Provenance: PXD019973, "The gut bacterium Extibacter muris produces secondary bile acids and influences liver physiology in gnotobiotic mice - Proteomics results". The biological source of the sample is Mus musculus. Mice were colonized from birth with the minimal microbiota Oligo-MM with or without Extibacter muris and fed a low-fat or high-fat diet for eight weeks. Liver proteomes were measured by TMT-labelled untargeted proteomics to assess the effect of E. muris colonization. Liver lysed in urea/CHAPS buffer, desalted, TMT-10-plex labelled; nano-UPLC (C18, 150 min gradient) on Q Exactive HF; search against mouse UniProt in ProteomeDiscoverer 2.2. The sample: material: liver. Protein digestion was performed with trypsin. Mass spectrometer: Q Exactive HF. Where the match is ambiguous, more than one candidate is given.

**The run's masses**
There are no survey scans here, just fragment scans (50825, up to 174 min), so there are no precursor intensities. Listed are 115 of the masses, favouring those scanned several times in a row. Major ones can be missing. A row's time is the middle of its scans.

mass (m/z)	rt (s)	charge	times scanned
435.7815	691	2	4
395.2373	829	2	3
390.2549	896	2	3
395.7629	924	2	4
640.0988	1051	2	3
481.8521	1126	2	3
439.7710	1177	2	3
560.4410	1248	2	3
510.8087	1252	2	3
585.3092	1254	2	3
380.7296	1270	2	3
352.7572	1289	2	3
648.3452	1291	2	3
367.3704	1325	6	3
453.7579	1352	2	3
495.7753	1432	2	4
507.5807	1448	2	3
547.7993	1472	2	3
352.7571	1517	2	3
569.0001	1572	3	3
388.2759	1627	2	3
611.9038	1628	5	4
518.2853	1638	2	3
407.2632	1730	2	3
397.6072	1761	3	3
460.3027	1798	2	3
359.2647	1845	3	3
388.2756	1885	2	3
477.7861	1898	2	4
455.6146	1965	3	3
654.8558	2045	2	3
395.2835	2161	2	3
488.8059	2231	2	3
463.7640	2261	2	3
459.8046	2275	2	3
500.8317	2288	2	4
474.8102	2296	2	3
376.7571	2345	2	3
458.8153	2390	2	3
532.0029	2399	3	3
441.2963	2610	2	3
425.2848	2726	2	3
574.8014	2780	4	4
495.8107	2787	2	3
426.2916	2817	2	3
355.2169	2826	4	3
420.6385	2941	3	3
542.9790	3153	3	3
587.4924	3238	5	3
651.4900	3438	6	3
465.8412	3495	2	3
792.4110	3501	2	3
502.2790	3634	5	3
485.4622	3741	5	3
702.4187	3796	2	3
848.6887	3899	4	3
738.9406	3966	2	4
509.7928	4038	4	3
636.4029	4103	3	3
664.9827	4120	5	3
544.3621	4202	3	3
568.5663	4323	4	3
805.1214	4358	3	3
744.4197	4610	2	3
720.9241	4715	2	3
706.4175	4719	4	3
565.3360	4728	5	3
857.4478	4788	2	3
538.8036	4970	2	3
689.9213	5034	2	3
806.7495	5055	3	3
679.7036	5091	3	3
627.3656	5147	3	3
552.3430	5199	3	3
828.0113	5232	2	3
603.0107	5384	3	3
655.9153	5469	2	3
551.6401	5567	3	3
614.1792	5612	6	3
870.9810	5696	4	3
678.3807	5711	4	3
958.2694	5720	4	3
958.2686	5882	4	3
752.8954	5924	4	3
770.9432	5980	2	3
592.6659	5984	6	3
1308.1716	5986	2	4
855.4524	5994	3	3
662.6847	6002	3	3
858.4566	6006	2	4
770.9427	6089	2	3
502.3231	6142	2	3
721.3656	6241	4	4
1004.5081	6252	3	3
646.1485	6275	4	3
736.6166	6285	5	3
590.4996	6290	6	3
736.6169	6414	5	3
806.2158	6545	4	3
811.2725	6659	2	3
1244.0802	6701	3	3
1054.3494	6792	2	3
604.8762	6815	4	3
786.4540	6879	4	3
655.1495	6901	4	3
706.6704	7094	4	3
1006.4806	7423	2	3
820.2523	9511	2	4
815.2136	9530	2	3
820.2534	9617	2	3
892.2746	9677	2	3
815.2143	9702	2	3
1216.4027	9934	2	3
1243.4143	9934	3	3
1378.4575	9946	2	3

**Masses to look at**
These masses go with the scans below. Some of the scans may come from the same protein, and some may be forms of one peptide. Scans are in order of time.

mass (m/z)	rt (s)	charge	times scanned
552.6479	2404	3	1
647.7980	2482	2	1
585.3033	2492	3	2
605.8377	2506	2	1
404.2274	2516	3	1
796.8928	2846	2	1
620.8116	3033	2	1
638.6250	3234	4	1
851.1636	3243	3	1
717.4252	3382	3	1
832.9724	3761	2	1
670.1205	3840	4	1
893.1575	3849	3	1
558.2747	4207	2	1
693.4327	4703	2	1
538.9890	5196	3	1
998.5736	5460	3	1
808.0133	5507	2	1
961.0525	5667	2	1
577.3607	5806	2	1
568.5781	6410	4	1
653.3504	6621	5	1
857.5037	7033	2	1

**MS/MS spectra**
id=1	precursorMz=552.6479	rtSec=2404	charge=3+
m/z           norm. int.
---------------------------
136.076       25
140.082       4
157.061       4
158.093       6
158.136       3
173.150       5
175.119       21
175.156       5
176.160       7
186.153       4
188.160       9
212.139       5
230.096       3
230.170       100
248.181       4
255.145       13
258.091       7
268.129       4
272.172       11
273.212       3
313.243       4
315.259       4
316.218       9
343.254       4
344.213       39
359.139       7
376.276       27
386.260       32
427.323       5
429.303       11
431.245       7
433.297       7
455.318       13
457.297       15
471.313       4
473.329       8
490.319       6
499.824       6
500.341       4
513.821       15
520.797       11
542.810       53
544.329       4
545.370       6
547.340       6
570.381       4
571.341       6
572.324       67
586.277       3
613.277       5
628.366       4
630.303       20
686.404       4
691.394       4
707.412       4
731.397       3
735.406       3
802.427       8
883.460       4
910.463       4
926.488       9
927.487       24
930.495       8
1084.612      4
Annotation: {"y1-NH3": 158.093, "y1": 175.119, "tag ion": 230.170, "y2-NH3": 255.145, "y2": 272.172, "a1": 316.218, "b1": 344.213, "int PC[Carbamidomethyl]T": 359.139, "a2": 429.303, "b2": 457.297, "b5++": 513.821, "y7++": 542.810, "a3": 544.329, "b3": 572.324, "y5-NH3": 613.277, "y5": 630.303, "y7": 1084.612}
Ranked matches:
- [TMT6plex]-NIDPK[TMT6plex]PC[Carbamidomethyl]TPR (firm, 99%)
Protein: DAZ-associated protein 1 (Dazap1, Q9JII5)

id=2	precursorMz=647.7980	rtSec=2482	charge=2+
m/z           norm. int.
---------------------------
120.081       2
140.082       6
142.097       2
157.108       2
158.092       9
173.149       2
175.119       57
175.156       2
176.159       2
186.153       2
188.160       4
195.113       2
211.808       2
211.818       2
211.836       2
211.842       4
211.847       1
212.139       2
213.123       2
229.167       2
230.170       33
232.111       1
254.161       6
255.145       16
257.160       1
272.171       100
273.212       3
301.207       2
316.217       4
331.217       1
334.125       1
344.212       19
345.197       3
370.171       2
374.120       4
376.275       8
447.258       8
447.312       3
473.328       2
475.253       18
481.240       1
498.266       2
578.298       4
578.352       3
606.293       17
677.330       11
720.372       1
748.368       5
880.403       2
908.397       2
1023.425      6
Annotation: {"y1-H2O": 157.108, "y1-NH3": 158.092, "y1": 175.119, "tag ion": 230.170, "y2-H2O": 254.161, "y2-NH3": 255.145, "y2": 272.171, "a1": 316.217, "int MMA": 334.125, "b1": 344.212, "y3-NH3": 370.171, "a2": 447.258, "b2": 475.253, "a3": 578.298, "b3": 606.293, "b4": 677.330, "a5": 720.372, "b5": 748.368, "a6": 880.403, "b6": 908.397, "b7": 1023.425}
Ranked matches:
- [TMT6plex]-NMMAAC[Carbamidomethyl]DPR (firm, 99%)
Protein: Tubulin beta-4B chain (Tubb4b, P68372) (or a close relative)

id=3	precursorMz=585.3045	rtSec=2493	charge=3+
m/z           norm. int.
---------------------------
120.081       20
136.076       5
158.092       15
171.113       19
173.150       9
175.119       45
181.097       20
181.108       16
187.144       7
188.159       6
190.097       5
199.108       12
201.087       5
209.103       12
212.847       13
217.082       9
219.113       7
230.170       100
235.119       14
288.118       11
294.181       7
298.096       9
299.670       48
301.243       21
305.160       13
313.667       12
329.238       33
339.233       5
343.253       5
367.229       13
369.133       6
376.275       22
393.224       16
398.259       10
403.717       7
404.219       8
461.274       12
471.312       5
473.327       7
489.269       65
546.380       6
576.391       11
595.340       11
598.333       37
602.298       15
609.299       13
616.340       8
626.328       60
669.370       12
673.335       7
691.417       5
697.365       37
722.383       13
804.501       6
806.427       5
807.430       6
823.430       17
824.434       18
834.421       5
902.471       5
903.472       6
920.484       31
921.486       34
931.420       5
Annotation: {"immonium F": 120.081, "y1-NH3": 158.092, "int PT-CO": 171.113, "y1": 175.119, "int PT-H2O": 181.097, "int HA-CO": 181.108, "int PT": 199.108, "int EA": 201.087, "int HA": 209.103, "int SE": 217.082, "int AF": 219.113, "tag ion": 230.170, "int HP": 235.119, "int SEA": 288.118, "int C[Carbamidomethyl]H": 298.096, "a1": 301.243, "y2-NH3": 305.160, "b3++": 313.667, "b1": 329.238, "int C[Carbamidomethyl]HA": 369.133, "y3": 393.224, "a2": 461.274, "b2": 489.269, "a3": 598.333, "y5": 609.299, "b3": 626.328, "a4": 669.370, "b4": 697.365, "y6": 722.383, "a5": 806.427, "y7": 823.430, "y7 isotope": 824.434, "b5": 834.421, "y8-H2O": 902.471, "y8-H2O isotope": 903.472, "y8": 920.484, "y8 isotope": 921.486}
Ranked matches:
- [TMT6plex]-VC[Carbamidomethyl]HAHPTLSEAFR (firm, 99%)
Protein: Dihydrolipoyl dehydrogenase, mitochondrial (Dld, O08749)

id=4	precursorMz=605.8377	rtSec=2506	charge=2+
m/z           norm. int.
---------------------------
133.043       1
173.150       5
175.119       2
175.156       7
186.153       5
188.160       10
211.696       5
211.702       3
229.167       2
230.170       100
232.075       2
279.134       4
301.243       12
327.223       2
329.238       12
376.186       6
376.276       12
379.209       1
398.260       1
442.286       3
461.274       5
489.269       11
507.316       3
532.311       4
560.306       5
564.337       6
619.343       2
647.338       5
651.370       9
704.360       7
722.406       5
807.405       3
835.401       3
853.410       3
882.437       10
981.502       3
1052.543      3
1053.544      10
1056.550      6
Annotation: {"immonium C(cam)": 133.043, "tag ion": 230.170, "a1": 301.243, "b1": 329.238, "y1": 376.276, "a2": 461.274, "b2": 489.269, "y2": 507.316, "a3": 532.311, "b3": 560.306, "y3": 564.337, "a4": 619.343, "b4": 647.338, "y4": 651.370, "b5": 704.360, "y5": 722.406, "a6": 807.405, "b6": 835.401, "y6": 882.437}
Ranked matches:
- [TMT6plex]-VC[Carbamidomethyl]ASGMK[TMT6plex] (firm, 99%)
Protein: Acetyl-CoA acetyltransferase, mitochondrial (Acat1, Q8QZT1)

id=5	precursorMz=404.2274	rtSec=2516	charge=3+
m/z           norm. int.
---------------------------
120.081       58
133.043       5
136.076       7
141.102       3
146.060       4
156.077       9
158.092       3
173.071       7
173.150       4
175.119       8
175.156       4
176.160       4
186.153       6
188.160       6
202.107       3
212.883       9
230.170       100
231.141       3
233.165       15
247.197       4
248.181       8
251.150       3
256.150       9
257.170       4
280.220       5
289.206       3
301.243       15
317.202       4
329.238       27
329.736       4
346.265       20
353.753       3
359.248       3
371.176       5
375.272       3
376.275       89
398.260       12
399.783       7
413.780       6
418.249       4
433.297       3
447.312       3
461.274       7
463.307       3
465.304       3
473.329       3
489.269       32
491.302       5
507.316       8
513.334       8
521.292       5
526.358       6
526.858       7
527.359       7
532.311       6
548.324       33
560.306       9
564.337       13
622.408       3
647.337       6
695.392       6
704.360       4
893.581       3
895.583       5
Same neutral mass as scan 4, in a different charge state and at about the same time. Recurring here: scan 4's b1, b2, b3, b4, b5, y1, y2 and y3.
Annotation: {"immonium C(cam)": 133.043, "tag ion": 230.170, "a1": 301.243, "b1": 329.238, "y1-NH3": 359.248, "y1": 376.275, "a2": 461.274, "b2": 489.269, "y2": 507.316, "a3": 532.311, "b3": 560.306, "y3": 564.337, "b4": 647.337, "b5": 704.360}
Ranked matches:
- [TMT6plex]-VC[Carbamidomethyl]ASGMK[TMT6plex] (firm, 99%)
Protein: Acetyl-CoA acetyltransferase, mitochondrial (Acat1, Q8QZT1)

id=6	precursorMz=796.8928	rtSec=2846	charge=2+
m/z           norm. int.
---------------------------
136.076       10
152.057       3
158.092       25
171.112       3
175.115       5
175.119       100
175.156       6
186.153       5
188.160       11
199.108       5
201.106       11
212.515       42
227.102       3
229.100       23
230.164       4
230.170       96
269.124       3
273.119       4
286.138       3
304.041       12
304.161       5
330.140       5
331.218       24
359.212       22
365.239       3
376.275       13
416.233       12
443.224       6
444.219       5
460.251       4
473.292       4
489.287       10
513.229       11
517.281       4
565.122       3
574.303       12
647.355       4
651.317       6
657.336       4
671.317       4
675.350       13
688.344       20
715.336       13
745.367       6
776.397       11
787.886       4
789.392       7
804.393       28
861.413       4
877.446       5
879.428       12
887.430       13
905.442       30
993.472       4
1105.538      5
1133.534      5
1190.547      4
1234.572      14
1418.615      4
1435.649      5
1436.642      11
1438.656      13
Annotation: {"y1-NH3": 158.092, "int IG": 171.112, "y1": 175.119, "int TP": 199.108, "int PM-CO": 201.106, "int PM": 229.100, "tag ion": 230.170, "y2-NH3": 273.119, "int IGD": 286.138, "y3-NH3": 330.140, "a1": 331.218, "b1": 359.212, "b2": 416.233, "y4-NH3": 443.224, "y4": 460.251, "a3": 489.287, "b3": 517.281, "b4": 574.303, "a5": 647.355, "b5-H2O": 657.336, "y6-NH3": 671.317, "b5": 675.350, "y6": 688.344, "a6": 776.397, "precursor-H2O++": 787.886, "y7": 789.392, "b6": 804.393, "a7": 877.446, "b7-H2O": 887.430, "b7": 905.442, "a9": 1105.538, "b9": 1133.534, "y12": 1234.572}
Ranked matches:
- [TMT6plex]-EGTGTETPMIGDR (firm, 99%)
Protein: Peptidyl-prolyl cis-trans isomerase FKBP4 (Fkbp4, P30416)

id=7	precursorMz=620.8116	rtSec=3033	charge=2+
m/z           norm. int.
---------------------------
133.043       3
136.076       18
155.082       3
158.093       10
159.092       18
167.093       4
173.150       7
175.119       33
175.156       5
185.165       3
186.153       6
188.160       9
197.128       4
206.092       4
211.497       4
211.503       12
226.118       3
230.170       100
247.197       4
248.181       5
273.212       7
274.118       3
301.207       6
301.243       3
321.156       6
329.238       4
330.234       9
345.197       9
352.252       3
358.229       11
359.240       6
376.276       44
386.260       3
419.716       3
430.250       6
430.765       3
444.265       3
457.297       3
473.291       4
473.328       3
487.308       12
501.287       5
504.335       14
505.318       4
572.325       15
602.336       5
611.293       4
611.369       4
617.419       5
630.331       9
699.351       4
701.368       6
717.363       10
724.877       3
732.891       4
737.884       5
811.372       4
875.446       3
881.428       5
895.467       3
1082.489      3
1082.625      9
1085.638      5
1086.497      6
Annotation: {"immonium Y": 136.076, "y1-NH3": 158.093, "immonium W": 159.092, "y1": 175.119, "tag ion": 230.170, "a1": 273.212, "b1": 301.207, "y2-NH3": 321.156, "b2": 430.250, "a3": 473.291, "b3": 501.287, "a4": 602.336, "y4": 611.293, "b4": 630.331, "b5-H2O": 699.351, "b5": 717.363, "y6": 811.372}
Ranked matches:
- [TMT6plex]-AEAESWYR (firm, 99%)
Protein: Keratin, type II cuticular Hb1 (Krt81, Q9ERE2) (or a close relative), a common contaminant

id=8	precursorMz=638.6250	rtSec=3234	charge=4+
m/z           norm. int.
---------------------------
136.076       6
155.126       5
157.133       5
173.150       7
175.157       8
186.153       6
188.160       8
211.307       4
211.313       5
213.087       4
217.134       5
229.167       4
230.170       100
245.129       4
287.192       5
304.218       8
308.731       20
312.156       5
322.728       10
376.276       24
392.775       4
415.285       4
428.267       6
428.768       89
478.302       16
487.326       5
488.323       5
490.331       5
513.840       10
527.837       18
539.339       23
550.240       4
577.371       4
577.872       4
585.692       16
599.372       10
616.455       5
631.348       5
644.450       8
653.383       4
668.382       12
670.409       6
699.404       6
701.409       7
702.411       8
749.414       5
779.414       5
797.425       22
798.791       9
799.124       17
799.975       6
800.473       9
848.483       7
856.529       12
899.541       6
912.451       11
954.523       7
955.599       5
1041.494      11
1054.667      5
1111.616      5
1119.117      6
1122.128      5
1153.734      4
Annotation: {"immonium Y": 136.076, "int PD": 213.087, "tag ion": 230.170, "b1": 287.192, "int PDV": 312.156, "b2++": 322.728, "y1": 376.276, "b4++": 428.768, "b5++": 478.302, "b6++": 527.837, "y2": 539.339, "b7++": 577.371, "b7++ isotope": 577.872, "b10+++": 585.692, "a2": 616.455, "b2": 644.450, "y3": 668.382, "y8++": 749.414, "y4-H2O": 779.414, "y4": 797.425, "y10++": 848.483, "b4": 856.529, "y5": 912.451, "y12++": 954.523, "b5": 955.599, "y6": 1041.494, "b6": 1054.667, "b7": 1153.734}
Ranked matches:
- [TMT6plex]-GK[TMT6plex]PDVVVK[TMT6plex]EDEEYK[TMT6plex] (firm, 99%)
Protein: Acetyl-CoA acetyltransferase, mitochondrial (Acat1, Q8QZT1)

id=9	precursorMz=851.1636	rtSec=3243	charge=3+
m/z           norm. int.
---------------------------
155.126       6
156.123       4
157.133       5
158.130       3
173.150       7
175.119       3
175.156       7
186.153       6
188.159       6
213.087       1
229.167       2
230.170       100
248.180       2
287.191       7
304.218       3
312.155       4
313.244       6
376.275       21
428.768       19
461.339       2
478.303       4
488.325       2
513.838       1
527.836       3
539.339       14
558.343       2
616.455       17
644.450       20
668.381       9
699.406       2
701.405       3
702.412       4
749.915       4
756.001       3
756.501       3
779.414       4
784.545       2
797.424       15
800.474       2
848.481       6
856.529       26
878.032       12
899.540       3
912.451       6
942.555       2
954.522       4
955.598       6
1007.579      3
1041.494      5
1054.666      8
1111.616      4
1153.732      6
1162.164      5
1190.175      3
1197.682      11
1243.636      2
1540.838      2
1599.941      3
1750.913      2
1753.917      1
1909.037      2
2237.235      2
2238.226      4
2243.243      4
Same neutral mass as scan 8, at another charge and at about the same time. Recurring here: that scan's y1, y2, y3, y4, y5, y6, y10++ and y12++.
Annotation: {"int PD": 213.087, "tag ion": 230.170, "b1": 287.191, "int PDV": 312.155, "y1": 376.275, "b4++": 428.768, "b5++": 478.303, "b6++": 527.836, "y2": 539.339, "a2": 616.455, "b2": 644.450, "y3": 668.381, "int VK[TMT6plex]ED": 701.405, "b8++": 756.001, "b8++ isotope": 756.501, "y4-H2O": 779.414, "y4": 797.424, "y10++": 848.481, "b4": 856.529, "b10++": 878.032, "y5": 912.451, "b11++": 942.555, "y12++": 954.522, "b5": 955.598, "y6": 1041.494, "b6": 1054.666, "b7": 1153.732}
Ranked matches:
- [TMT6plex]-GK[TMT6plex]PDVVVK[TMT6plex]EDEEYK[TMT6plex] (firm, 99%)
Protein: Acetyl-CoA acetyltransferase, mitochondrial (Acat1, Q8QZT1)

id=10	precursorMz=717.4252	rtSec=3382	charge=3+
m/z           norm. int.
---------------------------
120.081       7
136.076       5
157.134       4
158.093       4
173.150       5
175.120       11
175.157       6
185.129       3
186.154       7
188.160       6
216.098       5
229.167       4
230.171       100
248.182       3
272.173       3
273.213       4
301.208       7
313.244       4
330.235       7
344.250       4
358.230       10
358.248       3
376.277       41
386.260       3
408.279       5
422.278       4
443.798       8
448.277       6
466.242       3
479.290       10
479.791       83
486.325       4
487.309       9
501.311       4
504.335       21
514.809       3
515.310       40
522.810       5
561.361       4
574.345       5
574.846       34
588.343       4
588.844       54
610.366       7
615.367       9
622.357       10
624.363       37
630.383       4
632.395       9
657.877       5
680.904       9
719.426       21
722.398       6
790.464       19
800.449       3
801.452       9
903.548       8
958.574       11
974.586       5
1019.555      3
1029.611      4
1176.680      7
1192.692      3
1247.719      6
Annotation: {"immonium F": 120.081, "int AL-CO": 157.134, "int AL": 185.129, "int SQ": 216.098, "tag ion": 230.171, "a1": 330.235, "b1": 358.230, "b2++": 358.248, "y1": 376.277, "b3++": 422.278, "b4++": 479.791, "y2-H2O": 486.325, "y2-NH3": 487.309, "y2": 504.335, "b5++": 515.310, "b6++": 588.844, "y3-NH3": 615.367, "b7++": 624.363, "y3": 632.395, "b8++": 680.904, "y4": 719.426, "y5": 790.464, "y6": 903.548, "b4": 958.574, "y7": 974.586, "b5": 1029.611, "b6": 1176.680, "y9": 1192.692, "b7": 1247.719}
Ranked matches:
- [TMT6plex]-QK[TMT6plex]QDAFALASQQK[TMT6plex] (firm, 99%)
Protein: 3-ketoacyl-CoA thiolase B, peroxisomal (Acaa1b, Q8VCH0)

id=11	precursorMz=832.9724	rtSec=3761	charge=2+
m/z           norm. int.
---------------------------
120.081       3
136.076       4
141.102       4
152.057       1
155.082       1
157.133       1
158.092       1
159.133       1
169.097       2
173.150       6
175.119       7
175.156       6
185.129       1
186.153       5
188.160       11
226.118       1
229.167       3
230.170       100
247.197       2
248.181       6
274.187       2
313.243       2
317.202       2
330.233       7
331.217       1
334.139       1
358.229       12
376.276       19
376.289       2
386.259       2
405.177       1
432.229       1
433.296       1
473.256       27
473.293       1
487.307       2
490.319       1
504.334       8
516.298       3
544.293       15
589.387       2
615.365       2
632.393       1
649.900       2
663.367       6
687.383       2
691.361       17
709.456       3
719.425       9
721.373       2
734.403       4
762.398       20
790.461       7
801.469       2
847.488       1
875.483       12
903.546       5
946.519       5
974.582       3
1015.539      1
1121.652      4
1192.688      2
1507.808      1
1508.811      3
Against scan 10, the neutral mass is about 485.32 Da lighter. Shared peaks include that scan's y1, y2, y3, y4, y5, y6, y7 and y9. Shifted by that mass: that scan's b4 to 473.256 (b2 here), b5 to 544.293 (b3 here), b6 to 691.361 (b4 here), b7 to 762.398 (b5 here).
Annotation: {"immonium F": 120.081, "int AL-CO": 157.133, "int AL": 185.129, "tag ion": 230.170, "a1": 330.233, "int DAF": 334.139, "b1": 358.229, "y1": 376.276, "int DAFA": 405.177, "b2": 473.256, "y2-NH3": 487.307, "y2": 504.334, "a3": 516.298, "b3": 544.293, "y3-NH3": 615.365, "y3": 632.393, "a4": 663.367, "b4": 691.361, "y4": 719.425, "a5": 734.403, "b5": 762.398, "y5": 790.461, "a6": 847.488, "b6": 875.483, "y6": 903.546, "b7": 946.519, "y7": 974.582, "b8-H2O": 1015.539, "y8": 1121.652, "y9": 1192.688}
Ranked matches:
- [TMT6plex]-QDAFALASQQK[TMT6plex] (firm, 99%)
Protein: 3-ketoacyl-CoA thiolase B, peroxisomal (Acaa1b, Q8VCH0)

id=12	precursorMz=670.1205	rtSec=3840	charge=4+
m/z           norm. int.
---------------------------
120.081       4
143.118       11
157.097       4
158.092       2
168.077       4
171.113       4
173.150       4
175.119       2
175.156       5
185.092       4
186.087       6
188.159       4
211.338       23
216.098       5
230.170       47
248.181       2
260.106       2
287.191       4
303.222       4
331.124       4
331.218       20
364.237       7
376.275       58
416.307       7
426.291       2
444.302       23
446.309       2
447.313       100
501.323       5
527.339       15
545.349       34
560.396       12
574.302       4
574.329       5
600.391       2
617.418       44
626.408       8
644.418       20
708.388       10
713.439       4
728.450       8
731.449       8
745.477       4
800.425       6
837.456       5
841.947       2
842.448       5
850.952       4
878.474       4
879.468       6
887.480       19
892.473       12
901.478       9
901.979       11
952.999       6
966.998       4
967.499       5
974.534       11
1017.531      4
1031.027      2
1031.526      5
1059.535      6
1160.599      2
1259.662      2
Annotation: {"int GL-CO": 143.118, "int GV": 157.097, "int QG-CO": 158.092, "int GL": 171.113, "int PS": 185.092, "int QG": 186.087, "int SQ": 216.098, "tag ion": 230.170, "int MQ": 260.106, "a1": 303.222, "int SQD": 331.124, "b1": 331.218, "y1": 376.275, "a2": 416.307, "b2-H2O": 426.291, "b2": 444.302, "y2": 447.313, "b3-H2O": 527.339, "b3": 545.349, "y3": 560.396, "y4-NH3": 600.391, "y4": 617.418, "b4-H2O": 626.408, "b4": 644.418, "b11++": 708.388, "b5-H2O": 713.439, "y5-NH3": 728.450, "b5": 731.449, "y5": 745.477, "b13++": 800.425, "b14-H2O++": 841.947, "b14-NH3++": 842.448, "b14++": 850.952, "b15-H2O++": 892.473, "b15++": 901.478, "b15++ isotope": 901.979, "b16++": 966.998, "b16++ isotope": 967.499, "b7": 974.534, "y17++": 1017.531, "b17++": 1031.027, "b17++ isotope": 1031.526, "b18++": 1059.535, "b9": 1160.599, "b10": 1259.662}
Ranked matches:
- [TMT6plex]-TITVSQDEGVRPSTTMQGLAK[TMT6plex] (firm, 99%)
Protein: 3-ketoacyl-CoA thiolase B, peroxisomal (Acaa1b, Q8VCH0) (or a close relative)

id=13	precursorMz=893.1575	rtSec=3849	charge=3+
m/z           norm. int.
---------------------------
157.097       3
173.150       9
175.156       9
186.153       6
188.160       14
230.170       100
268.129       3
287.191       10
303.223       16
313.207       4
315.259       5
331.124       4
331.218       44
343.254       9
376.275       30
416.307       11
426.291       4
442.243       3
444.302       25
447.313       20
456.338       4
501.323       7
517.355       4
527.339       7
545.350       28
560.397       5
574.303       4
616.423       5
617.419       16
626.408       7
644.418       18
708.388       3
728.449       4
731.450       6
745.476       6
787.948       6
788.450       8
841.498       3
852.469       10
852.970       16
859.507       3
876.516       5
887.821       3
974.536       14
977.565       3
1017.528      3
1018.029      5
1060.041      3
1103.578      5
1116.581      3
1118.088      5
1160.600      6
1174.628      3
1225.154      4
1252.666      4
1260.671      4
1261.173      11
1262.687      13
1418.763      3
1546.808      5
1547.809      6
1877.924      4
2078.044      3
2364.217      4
The same neutral mass as scan 12, in a different charge state and at about the same time. Shared peaks include scan 12's b9, b11++, y1, y2, y3, y4, y5 and y17++.
Annotation: {"int GV": 157.097, "tag ion": 230.170, "a1": 303.223, "int SQD": 331.124, "b1": 331.218, "y1": 376.275, "a2": 416.307, "b2-H2O": 426.291, "int EGVR": 442.243, "b2": 444.302, "y2": 447.313, "a3": 517.355, "b3-H2O": 527.339, "b3": 545.350, "y3": 560.397, "a4": 616.423, "y4": 617.419, "b4-H2O": 626.408, "b4": 644.418, "b11++": 708.388, "y5-NH3": 728.449, "b5": 731.450, "y5": 745.476, "y13++": 787.948, "y13++ isotope": 788.450, "b6-H2O": 841.498, "y14++": 852.469, "y14++ isotope": 852.970, "b6": 859.507, "y6": 876.516, "b7": 974.536, "y7": 977.565, "y17++": 1017.528, "y17++ isotope": 1018.029, "b8": 1103.578, "b9": 1160.600, "y10": 1262.687}
Ranked matches:
- [TMT6plex]-TITVSQDEGVRPSTTMQGLAK[TMT6plex] (firm, 99%)
Protein: 3-ketoacyl-CoA thiolase B, peroxisomal (Acaa1b, Q8VCH0) (or a close relative)

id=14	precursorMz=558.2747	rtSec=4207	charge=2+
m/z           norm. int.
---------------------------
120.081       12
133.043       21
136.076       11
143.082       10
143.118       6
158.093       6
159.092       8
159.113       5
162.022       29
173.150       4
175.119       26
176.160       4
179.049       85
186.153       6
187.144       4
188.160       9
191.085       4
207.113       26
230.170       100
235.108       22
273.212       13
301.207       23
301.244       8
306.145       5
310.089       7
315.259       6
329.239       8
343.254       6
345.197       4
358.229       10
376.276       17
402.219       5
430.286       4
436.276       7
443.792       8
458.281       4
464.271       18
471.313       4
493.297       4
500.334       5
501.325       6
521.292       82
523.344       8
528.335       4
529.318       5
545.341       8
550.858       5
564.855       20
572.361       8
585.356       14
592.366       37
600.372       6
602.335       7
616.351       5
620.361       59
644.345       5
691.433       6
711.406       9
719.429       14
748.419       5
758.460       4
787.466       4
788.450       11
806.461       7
Annotation: {"immonium C(cam)": 133.043, "immonium Y": 136.076, "y1": 179.049, "tag ion": 230.170, "a1": 273.212, "b1": 301.207, "y2": 310.089, "a2": 436.276, "b2": 464.271, "a3": 493.297, "b3": 521.292, "a4": 592.366, "b4": 620.361, "a5": 691.433, "b5": 719.429, "b6-H2O": 788.450, "b6": 806.461}
Ranked matches:
- [TMT6plex]-AYGVVSMC[Carbamidomethyl] (firm, 99%)
Protein: 3-ketoacyl-CoA thiolase B, peroxisomal (Acaa1b, Q8VCH0) (or a close relative)

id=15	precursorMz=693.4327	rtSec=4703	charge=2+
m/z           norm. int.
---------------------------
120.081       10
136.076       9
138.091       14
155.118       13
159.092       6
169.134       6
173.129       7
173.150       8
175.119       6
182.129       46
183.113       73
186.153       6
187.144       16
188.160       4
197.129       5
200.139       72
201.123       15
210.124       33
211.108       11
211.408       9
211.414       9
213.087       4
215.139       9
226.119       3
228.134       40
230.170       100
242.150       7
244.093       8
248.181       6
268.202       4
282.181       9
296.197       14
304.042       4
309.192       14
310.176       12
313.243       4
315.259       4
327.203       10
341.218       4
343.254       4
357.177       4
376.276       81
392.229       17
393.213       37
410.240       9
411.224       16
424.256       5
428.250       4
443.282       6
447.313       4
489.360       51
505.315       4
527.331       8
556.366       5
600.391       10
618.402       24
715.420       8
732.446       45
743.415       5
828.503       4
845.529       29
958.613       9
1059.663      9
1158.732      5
Annotation: {"int VT-CO": 173.129, "int VT-H2O": 183.113, "int TL-CO": 187.144, "int TL-H2O": 197.129, "a2": 200.139, "int VT": 201.123, "b2-H2O": 210.124, "b2-NH3": 211.108, "int TL": 215.139, "b2": 228.134, "tag ion": 230.170, "int NE": 244.093, "b3-H2O": 309.192, "b3-NH3": 310.176, "b3": 327.203, "int LLN": 341.218, "int LNE": 357.177, "y1": 376.276, "b4-H2O": 410.240, "b4-NH3": 411.224, "b4": 428.250, "y2": 489.360, "y3-H2O": 600.391, "y3": 618.402, "y4-NH3": 715.420, "y4": 732.446, "y5-NH3": 828.503, "y5": 845.529, "y6": 958.613, "y7": 1059.663, "y8": 1158.732}
Ranked matches:
- QVVTLLNELK[TMT6plex] (firm, 99%)
Protein: 3-ketoacyl-CoA thiolase B, peroxisomal (Acaa1b, Q8VCH0) (or a close relative)

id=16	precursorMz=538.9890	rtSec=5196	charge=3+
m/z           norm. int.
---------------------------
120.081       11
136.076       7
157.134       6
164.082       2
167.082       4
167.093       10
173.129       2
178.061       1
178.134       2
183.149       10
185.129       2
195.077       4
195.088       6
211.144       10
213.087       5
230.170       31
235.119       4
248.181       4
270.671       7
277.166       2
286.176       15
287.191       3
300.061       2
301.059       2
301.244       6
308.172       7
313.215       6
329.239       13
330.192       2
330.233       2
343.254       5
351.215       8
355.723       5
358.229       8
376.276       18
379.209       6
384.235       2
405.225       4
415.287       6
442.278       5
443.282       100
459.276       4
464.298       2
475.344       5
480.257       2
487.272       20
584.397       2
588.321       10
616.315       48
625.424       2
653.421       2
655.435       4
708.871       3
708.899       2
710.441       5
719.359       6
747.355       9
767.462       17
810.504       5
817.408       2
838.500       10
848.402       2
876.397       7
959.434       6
Annotation: {"tag ion": 230.170, "y3": 286.176, "a1": 301.244, "int LGH": 308.172, "b1": 329.239, "int ALGH": 379.209, "y4-H2O": 405.225, "a2": 415.287, "b2": 443.282, "y5": 480.257, "a4": 625.424, "b4": 653.421, "b5": 710.441, "b6": 767.462, "a7": 810.504, "b7": 838.500}
Ranked matches:
- [TMT6plex]-VNPLGGAIALGHPLG (firm, 99%)
Protein: 3-ketoacyl-CoA thiolase B, peroxisomal (Acaa1b, Q8VCH0) (or a close relative)

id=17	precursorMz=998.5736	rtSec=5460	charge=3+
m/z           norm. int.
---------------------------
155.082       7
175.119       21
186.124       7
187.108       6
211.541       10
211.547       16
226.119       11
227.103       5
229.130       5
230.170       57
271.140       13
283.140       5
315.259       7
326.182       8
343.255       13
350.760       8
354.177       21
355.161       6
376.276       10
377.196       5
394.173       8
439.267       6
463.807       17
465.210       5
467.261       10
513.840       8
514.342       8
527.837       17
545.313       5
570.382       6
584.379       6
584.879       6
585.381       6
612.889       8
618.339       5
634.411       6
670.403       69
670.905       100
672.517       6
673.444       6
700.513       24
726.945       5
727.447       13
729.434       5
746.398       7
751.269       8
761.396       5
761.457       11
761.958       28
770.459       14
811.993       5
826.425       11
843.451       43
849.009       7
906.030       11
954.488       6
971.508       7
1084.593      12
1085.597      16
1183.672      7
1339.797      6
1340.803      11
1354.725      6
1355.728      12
Annotation: {"int PG": 155.082, "y1": 175.119, "int SV": 187.108, "int QP": 226.119, "int PE": 227.103, "y2-NH3": 229.130, "tag ion": 230.170, "int VGN": 271.140, "int QPG": 283.140, "a1": 315.259, "b1": 343.255, "b2++": 350.760, "int QPGA": 354.177, "int PEQ": 355.161, "y3": 377.196, "b4++": 463.807, "int PGAGAI": 467.261, "b5++": 527.837, "b6++": 584.379, "b6++ isotope": 584.879, "b6++ 2nd isotope": 585.381, "b7++": 612.889, "y6": 618.339, "b8++": 670.403, "b8++ isotope": 670.905, "a2": 672.517, "b2": 700.513, "b9++": 726.945, "b9++ isotope": 727.447, "y8": 746.398, "b10-H2O++": 761.457, "b10-H2O++ isotope": 761.958, "b10++": 770.459, "y9-NH3": 826.425, "y9": 843.451, "y10-NH3": 954.488, "y10": 971.508, "y11": 1084.593, "y11 isotope": 1085.597, "y12": 1183.672, "b8": 1339.797, "b8 isotope": 1340.803, "y14": 1354.725, "y14 isotope": 1355.728}
Ranked matches:
- [TMT6plex]-LK[TMT6plex]PEQLGDISVGNVLQPGAGAIMAR with an M+1 precursor (good, 90%)
Protein: 3-ketoacyl-CoA thiolase B, peroxisomal (Acaa1b, Q8VCH0)

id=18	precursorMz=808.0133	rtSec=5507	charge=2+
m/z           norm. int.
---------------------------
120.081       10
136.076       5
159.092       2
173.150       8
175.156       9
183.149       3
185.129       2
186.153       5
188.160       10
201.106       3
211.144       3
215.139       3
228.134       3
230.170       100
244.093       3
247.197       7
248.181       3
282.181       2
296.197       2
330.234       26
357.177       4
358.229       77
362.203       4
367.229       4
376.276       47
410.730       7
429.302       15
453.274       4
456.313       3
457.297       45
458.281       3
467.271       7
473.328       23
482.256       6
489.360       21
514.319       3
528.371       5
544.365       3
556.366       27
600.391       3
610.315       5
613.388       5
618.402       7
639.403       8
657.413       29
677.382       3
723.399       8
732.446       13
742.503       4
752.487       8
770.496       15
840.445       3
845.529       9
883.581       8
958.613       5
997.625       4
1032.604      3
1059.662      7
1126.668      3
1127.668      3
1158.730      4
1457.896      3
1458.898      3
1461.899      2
Against scan 15, the neutral mass is about 229.16 Da heavier. Shared peaks include scan 15's y1, y2, y3, y4, y5, y6, y7 and y8. Shifted by that mass: that scan's b2 to 457.297, b3 to 556.366, b4 to 657.413.
Annotation: {"int TL": 215.139, "int LN": 228.134, "tag ion": 230.170, "int NE": 244.093, "a1": 330.234, "int LNE": 357.177, "b1": 358.229, "y1": 376.276, "a2": 429.302, "b2": 457.297, "y2": 489.360, "a3": 528.371, "b3": 556.366, "y3-H2O": 600.391, "y3": 618.402, "b4-H2O": 639.403, "b4": 657.413, "y4": 732.446, "a5": 742.503, "b5-H2O": 752.487, "b5": 770.496, "y5": 845.529, "b6": 883.581, "y6": 958.613, "b7": 997.625, "y7": 1059.662, "b8": 1126.668, "b8 isotope": 1127.668, "y8": 1158.730}
Ranked matches:
- [TMT6plex]-QVVTLLNELK[TMT6plex] (firm, 99%)
Protein: 3-ketoacyl-CoA thiolase B, peroxisomal (Acaa1b, Q8VCH0) (or a close relative)

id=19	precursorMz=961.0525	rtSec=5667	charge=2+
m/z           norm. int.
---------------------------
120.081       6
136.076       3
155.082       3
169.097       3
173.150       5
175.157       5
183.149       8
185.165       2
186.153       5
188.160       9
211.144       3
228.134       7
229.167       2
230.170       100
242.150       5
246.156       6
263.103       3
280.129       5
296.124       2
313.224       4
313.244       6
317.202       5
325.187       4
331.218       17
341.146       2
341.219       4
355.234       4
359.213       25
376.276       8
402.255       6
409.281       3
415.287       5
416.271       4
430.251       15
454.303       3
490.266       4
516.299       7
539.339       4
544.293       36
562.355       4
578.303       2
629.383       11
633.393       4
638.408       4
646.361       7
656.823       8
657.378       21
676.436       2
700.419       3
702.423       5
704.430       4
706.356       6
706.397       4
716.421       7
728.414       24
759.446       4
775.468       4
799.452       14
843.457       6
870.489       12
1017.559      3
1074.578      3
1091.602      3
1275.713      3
Annotation: {"immonium F": 120.081, "int PI-CO": 183.149, "int PI": 211.144, "int NL": 228.134, "tag ion": 230.170, "y2-NH3": 263.103, "y2": 280.129, "int PIN": 325.187, "a1": 331.218, "b1": 359.213, "a2": 402.255, "int GK[TMT6plex]": 415.287, "b2": 430.251, "y4": 490.266, "a3": 516.299, "b3": 544.293, "int FGK[TMT6plex]": 562.355, "a4": 629.383, "int AFGK[TMT6plex]": 633.393, "b4": 657.378, "a5": 700.419, "b10++": 716.421, "b5": 728.414, "b6": 799.452, "b7": 870.489, "b8": 1017.559, "b9": 1074.578}
Ranked matches:
- [TMT6plex]-EANLAAAFGK[TMT6plex]PINF (firm, 99%)
Protein: Dihydrolipoyl dehydrogenase, mitochondrial (Dld, O08749)

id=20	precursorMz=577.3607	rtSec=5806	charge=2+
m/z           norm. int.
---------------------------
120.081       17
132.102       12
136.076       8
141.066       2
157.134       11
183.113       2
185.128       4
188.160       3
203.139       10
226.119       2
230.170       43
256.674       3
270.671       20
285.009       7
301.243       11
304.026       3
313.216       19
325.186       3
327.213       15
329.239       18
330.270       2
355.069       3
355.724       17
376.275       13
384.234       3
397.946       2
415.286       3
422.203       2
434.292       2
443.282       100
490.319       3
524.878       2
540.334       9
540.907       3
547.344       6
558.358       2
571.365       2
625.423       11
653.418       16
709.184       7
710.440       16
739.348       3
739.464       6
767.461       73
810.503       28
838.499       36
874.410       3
Against scan 16, this peptide measures about 461.24 Da lighter. The peaks in common include scan 16's b1, b2, b4, b5, b6 and b7.
Annotation: {"y1": 132.102, "y2-H2O": 185.128, "y2": 203.139, "tag ion": 230.170, "a1": 301.243, "int NPL": 325.186, "b1": 329.239, "a2": 415.286, "b2": 443.282, "b3": 540.334, "a4": 625.423, "b4": 653.418, "b5": 710.440, "a6": 739.464, "b6": 767.461, "a7": 810.503, "b7": 838.499}
Ranked matches:
- [TMT6plex]-VNPLGGAIAL (firm, 99%)
Protein: 3-ketoacyl-CoA thiolase B, peroxisomal (Acaa1b, Q8VCH0) (or a close relative)

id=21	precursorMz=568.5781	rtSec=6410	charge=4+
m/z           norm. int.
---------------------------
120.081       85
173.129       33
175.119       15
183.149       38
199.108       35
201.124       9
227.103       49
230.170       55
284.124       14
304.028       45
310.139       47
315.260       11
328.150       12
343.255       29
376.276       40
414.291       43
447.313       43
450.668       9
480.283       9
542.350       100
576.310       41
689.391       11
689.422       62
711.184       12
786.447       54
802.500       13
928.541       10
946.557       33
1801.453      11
Annotation: {"immonium F": 120.081, "int LS-CO": 173.129, "y1": 175.119, "int PE-CO": 199.108, "int LS": 201.124, "int PE": 227.103, "tag ion": 230.170, "int PET-H2O": 310.139, "a1": 315.260, "int PET": 328.150, "b1": 343.255, "b2": 414.291, "b3": 542.350, "y5": 576.310, "y6": 689.391, "b4": 689.422, "y7": 786.447, "b5": 802.500, "b7-H2O": 928.541, "b7": 946.557}
Ranked matches:
- [TMT6plex]-IAQFLSGIPETVPLSTVNR (firm, 99%)
Protein: 3-ketoacyl-CoA thiolase B, peroxisomal (Acaa1b, Q8VCH0) (or a close relative)

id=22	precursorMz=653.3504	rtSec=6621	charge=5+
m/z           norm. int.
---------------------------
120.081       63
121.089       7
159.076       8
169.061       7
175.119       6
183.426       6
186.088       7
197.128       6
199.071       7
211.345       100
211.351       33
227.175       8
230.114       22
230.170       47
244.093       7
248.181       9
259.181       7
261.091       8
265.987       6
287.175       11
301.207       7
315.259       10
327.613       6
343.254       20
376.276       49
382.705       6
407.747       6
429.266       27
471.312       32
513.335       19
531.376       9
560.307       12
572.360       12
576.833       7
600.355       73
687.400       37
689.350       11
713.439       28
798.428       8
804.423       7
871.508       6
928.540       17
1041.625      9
Annotation: {"immonium F": 120.081, "int TG": 159.076, "int GQ": 186.088, "int LL": 227.175, "int TQ": 230.114, "tag ion": 230.170, "int EN": 244.093, "int ME": 261.091, "a1": 315.259, "b1": 343.254, "y1": 376.276, "b2": 471.312, "y2": 513.335, "a3": 572.360, "y8-NH3++": 576.833, "b3": 600.355, "y4": 687.400, "b4": 713.439, "y5-NH3": 798.428, "b6": 871.508, "y6": 928.540, "y7": 1041.625}
Ranked matches:
- [TMT6plex]-LQELTGSEGQVFMENVTQLLQSSHK[TMT6plex] with an M+1 precursor (good, 85%)
Protein: Anamorsin (Ciapin1, Q8WTY4)

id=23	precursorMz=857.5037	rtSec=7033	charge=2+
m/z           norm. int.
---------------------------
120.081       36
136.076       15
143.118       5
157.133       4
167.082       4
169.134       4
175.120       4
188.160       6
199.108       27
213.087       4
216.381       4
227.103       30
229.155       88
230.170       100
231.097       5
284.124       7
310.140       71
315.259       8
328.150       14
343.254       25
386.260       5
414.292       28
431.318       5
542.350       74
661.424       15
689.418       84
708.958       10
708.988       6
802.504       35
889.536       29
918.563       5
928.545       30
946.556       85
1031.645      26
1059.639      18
Relative to scan 21, this peptide measures about 557.29 Da lighter. The peaks in common include that scan's b1, b2, b3, b4, b5 and b7. Moved by the same mass: scan 21's y7 to 229.155 (y2 here).
Annotation: {"immonium F": 120.081, "int PE-CO": 199.108, "int ET-H2O": 213.087, "int PE": 227.103, "y2": 229.155, "tag ion": 230.170, "int ET": 231.097, "int PET-H2O": 310.140, "a1": 315.259, "int PET": 328.150, "b1": 343.254, "b2": 414.292, "b3": 542.350, "a4": 661.424, "b4": 689.418, "b5": 802.504, "b6": 889.536, "a7": 918.563, "b7-H2O": 928.545, "b7": 946.556, "a8": 1031.645, "b8": 1059.639}
Ranked matches:
- [TMT6plex]-IAQFLSGIPETVPL (firm, 99%)
Protein: 3-ketoacyl-CoA thiolase B, peroxisomal (Acaa1b, Q8VCH0) (or a close relative)

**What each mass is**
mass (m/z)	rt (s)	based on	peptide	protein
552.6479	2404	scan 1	[TMT6plex]-NIDPK[TMT6plex]PC[Carbamidomethyl]TPR	Dazap1
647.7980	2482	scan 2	[TMT6plex]-NMMAAC[Carbamidomethyl]DPR	Tubb4b (or a close relative)
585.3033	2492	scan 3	[TMT6plex]-VC[Carbamidomethyl]HAHPTLSEAFR	Dld
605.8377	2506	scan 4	[TMT6plex]-VC[Carbamidomethyl]ASGMK[TMT6plex]	Acat1
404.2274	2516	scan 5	[TMT6plex]-VC[Carbamidomethyl]ASGMK[TMT6plex]	Acat1
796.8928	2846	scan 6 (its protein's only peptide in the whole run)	[TMT6plex]-EGTGTETPMIGDR	Fkbp4 (rests on one peptide)
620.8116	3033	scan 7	[TMT6plex]-AEAESWYR	Krt81 (or a close relative), a contaminant
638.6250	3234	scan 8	[TMT6plex]-GK[TMT6plex]PDVVVK[TMT6plex]EDEEYK[TMT6plex]	Acat1
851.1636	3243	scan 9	[TMT6plex]-GK[TMT6plex]PDVVVK[TMT6plex]EDEEYK[TMT6plex]	Acat1
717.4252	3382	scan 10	[TMT6plex]-QK[TMT6plex]QDAFALASQQK[TMT6plex]	Acaa1b
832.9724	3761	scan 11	[TMT6plex]-QDAFALASQQK[TMT6plex]	Acaa1b
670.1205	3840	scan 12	[TMT6plex]-TITVSQDEGVRPSTTMQGLAK[TMT6plex]	Acaa1b (or a close relative)
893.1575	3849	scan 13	[TMT6plex]-TITVSQDEGVRPSTTMQGLAK[TMT6plex]	Acaa1b (or a close relative)
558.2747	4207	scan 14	[TMT6plex]-AYGVVSMC[Carbamidomethyl]	Acaa1b (or a close relative)
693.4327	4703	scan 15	QVVTLLNELK[TMT6plex]	Acaa1b (or a close relative)
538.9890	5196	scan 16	[TMT6plex]-VNPLGGAIALGHPLG	Acaa1b (or a close relative)
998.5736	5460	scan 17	[TMT6plex]-LK[TMT6plex]PEQLGDISVGNVLQPGAGAIMAR with an M+1 precursor	Acaa1b
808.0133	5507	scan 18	[TMT6plex]-QVVTLLNELK[TMT6plex]	Acaa1b (or a close relative)
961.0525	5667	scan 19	[TMT6plex]-EANLAAAFGK[TMT6plex]PINF	Dld
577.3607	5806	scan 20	[TMT6plex]-VNPLGGAIAL	Acaa1b (or a close relative)
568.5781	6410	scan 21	[TMT6plex]-IAQFLSGIPETVPLSTVNR	Acaa1b (or a close relative)
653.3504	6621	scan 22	[TMT6plex]-LQELTGSEGQVFMENVTQLLQSSHK[TMT6plex] with an M+1 precursor	Ciapin1
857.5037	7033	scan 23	[TMT6plex]-IAQFLSGIPETVPL	Acaa1b (or a close relative)

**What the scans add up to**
- Scans 3 and 19: 2 peptides of Dihydrolipoyl dehydrogenase, mitochondrial (Dld, O08749). These scans cover residues 483-509 of its 509 residues.
- Scans 4, 5, 8 and 9: 2 peptides of Acetyl-CoA acetyltransferase, mitochondrial (Acat1, Q8QZT1). These scans cover residues 122-128 and 241-254 of its 424 residues.
- Scans 10, 11, 12, 13, 14, 15, 16, 17, 18, 20, 21 and 23: 10 peptides of 3-ketoacyl-CoA thiolase B, peroxisomal (Acaa1b, Q8VCH0). These scans cover residues 78-121, 197-209, 239-259, 366-380, 386-395 and 401-408 of its 424 residues. 7 of the peptides could also come from a close relative.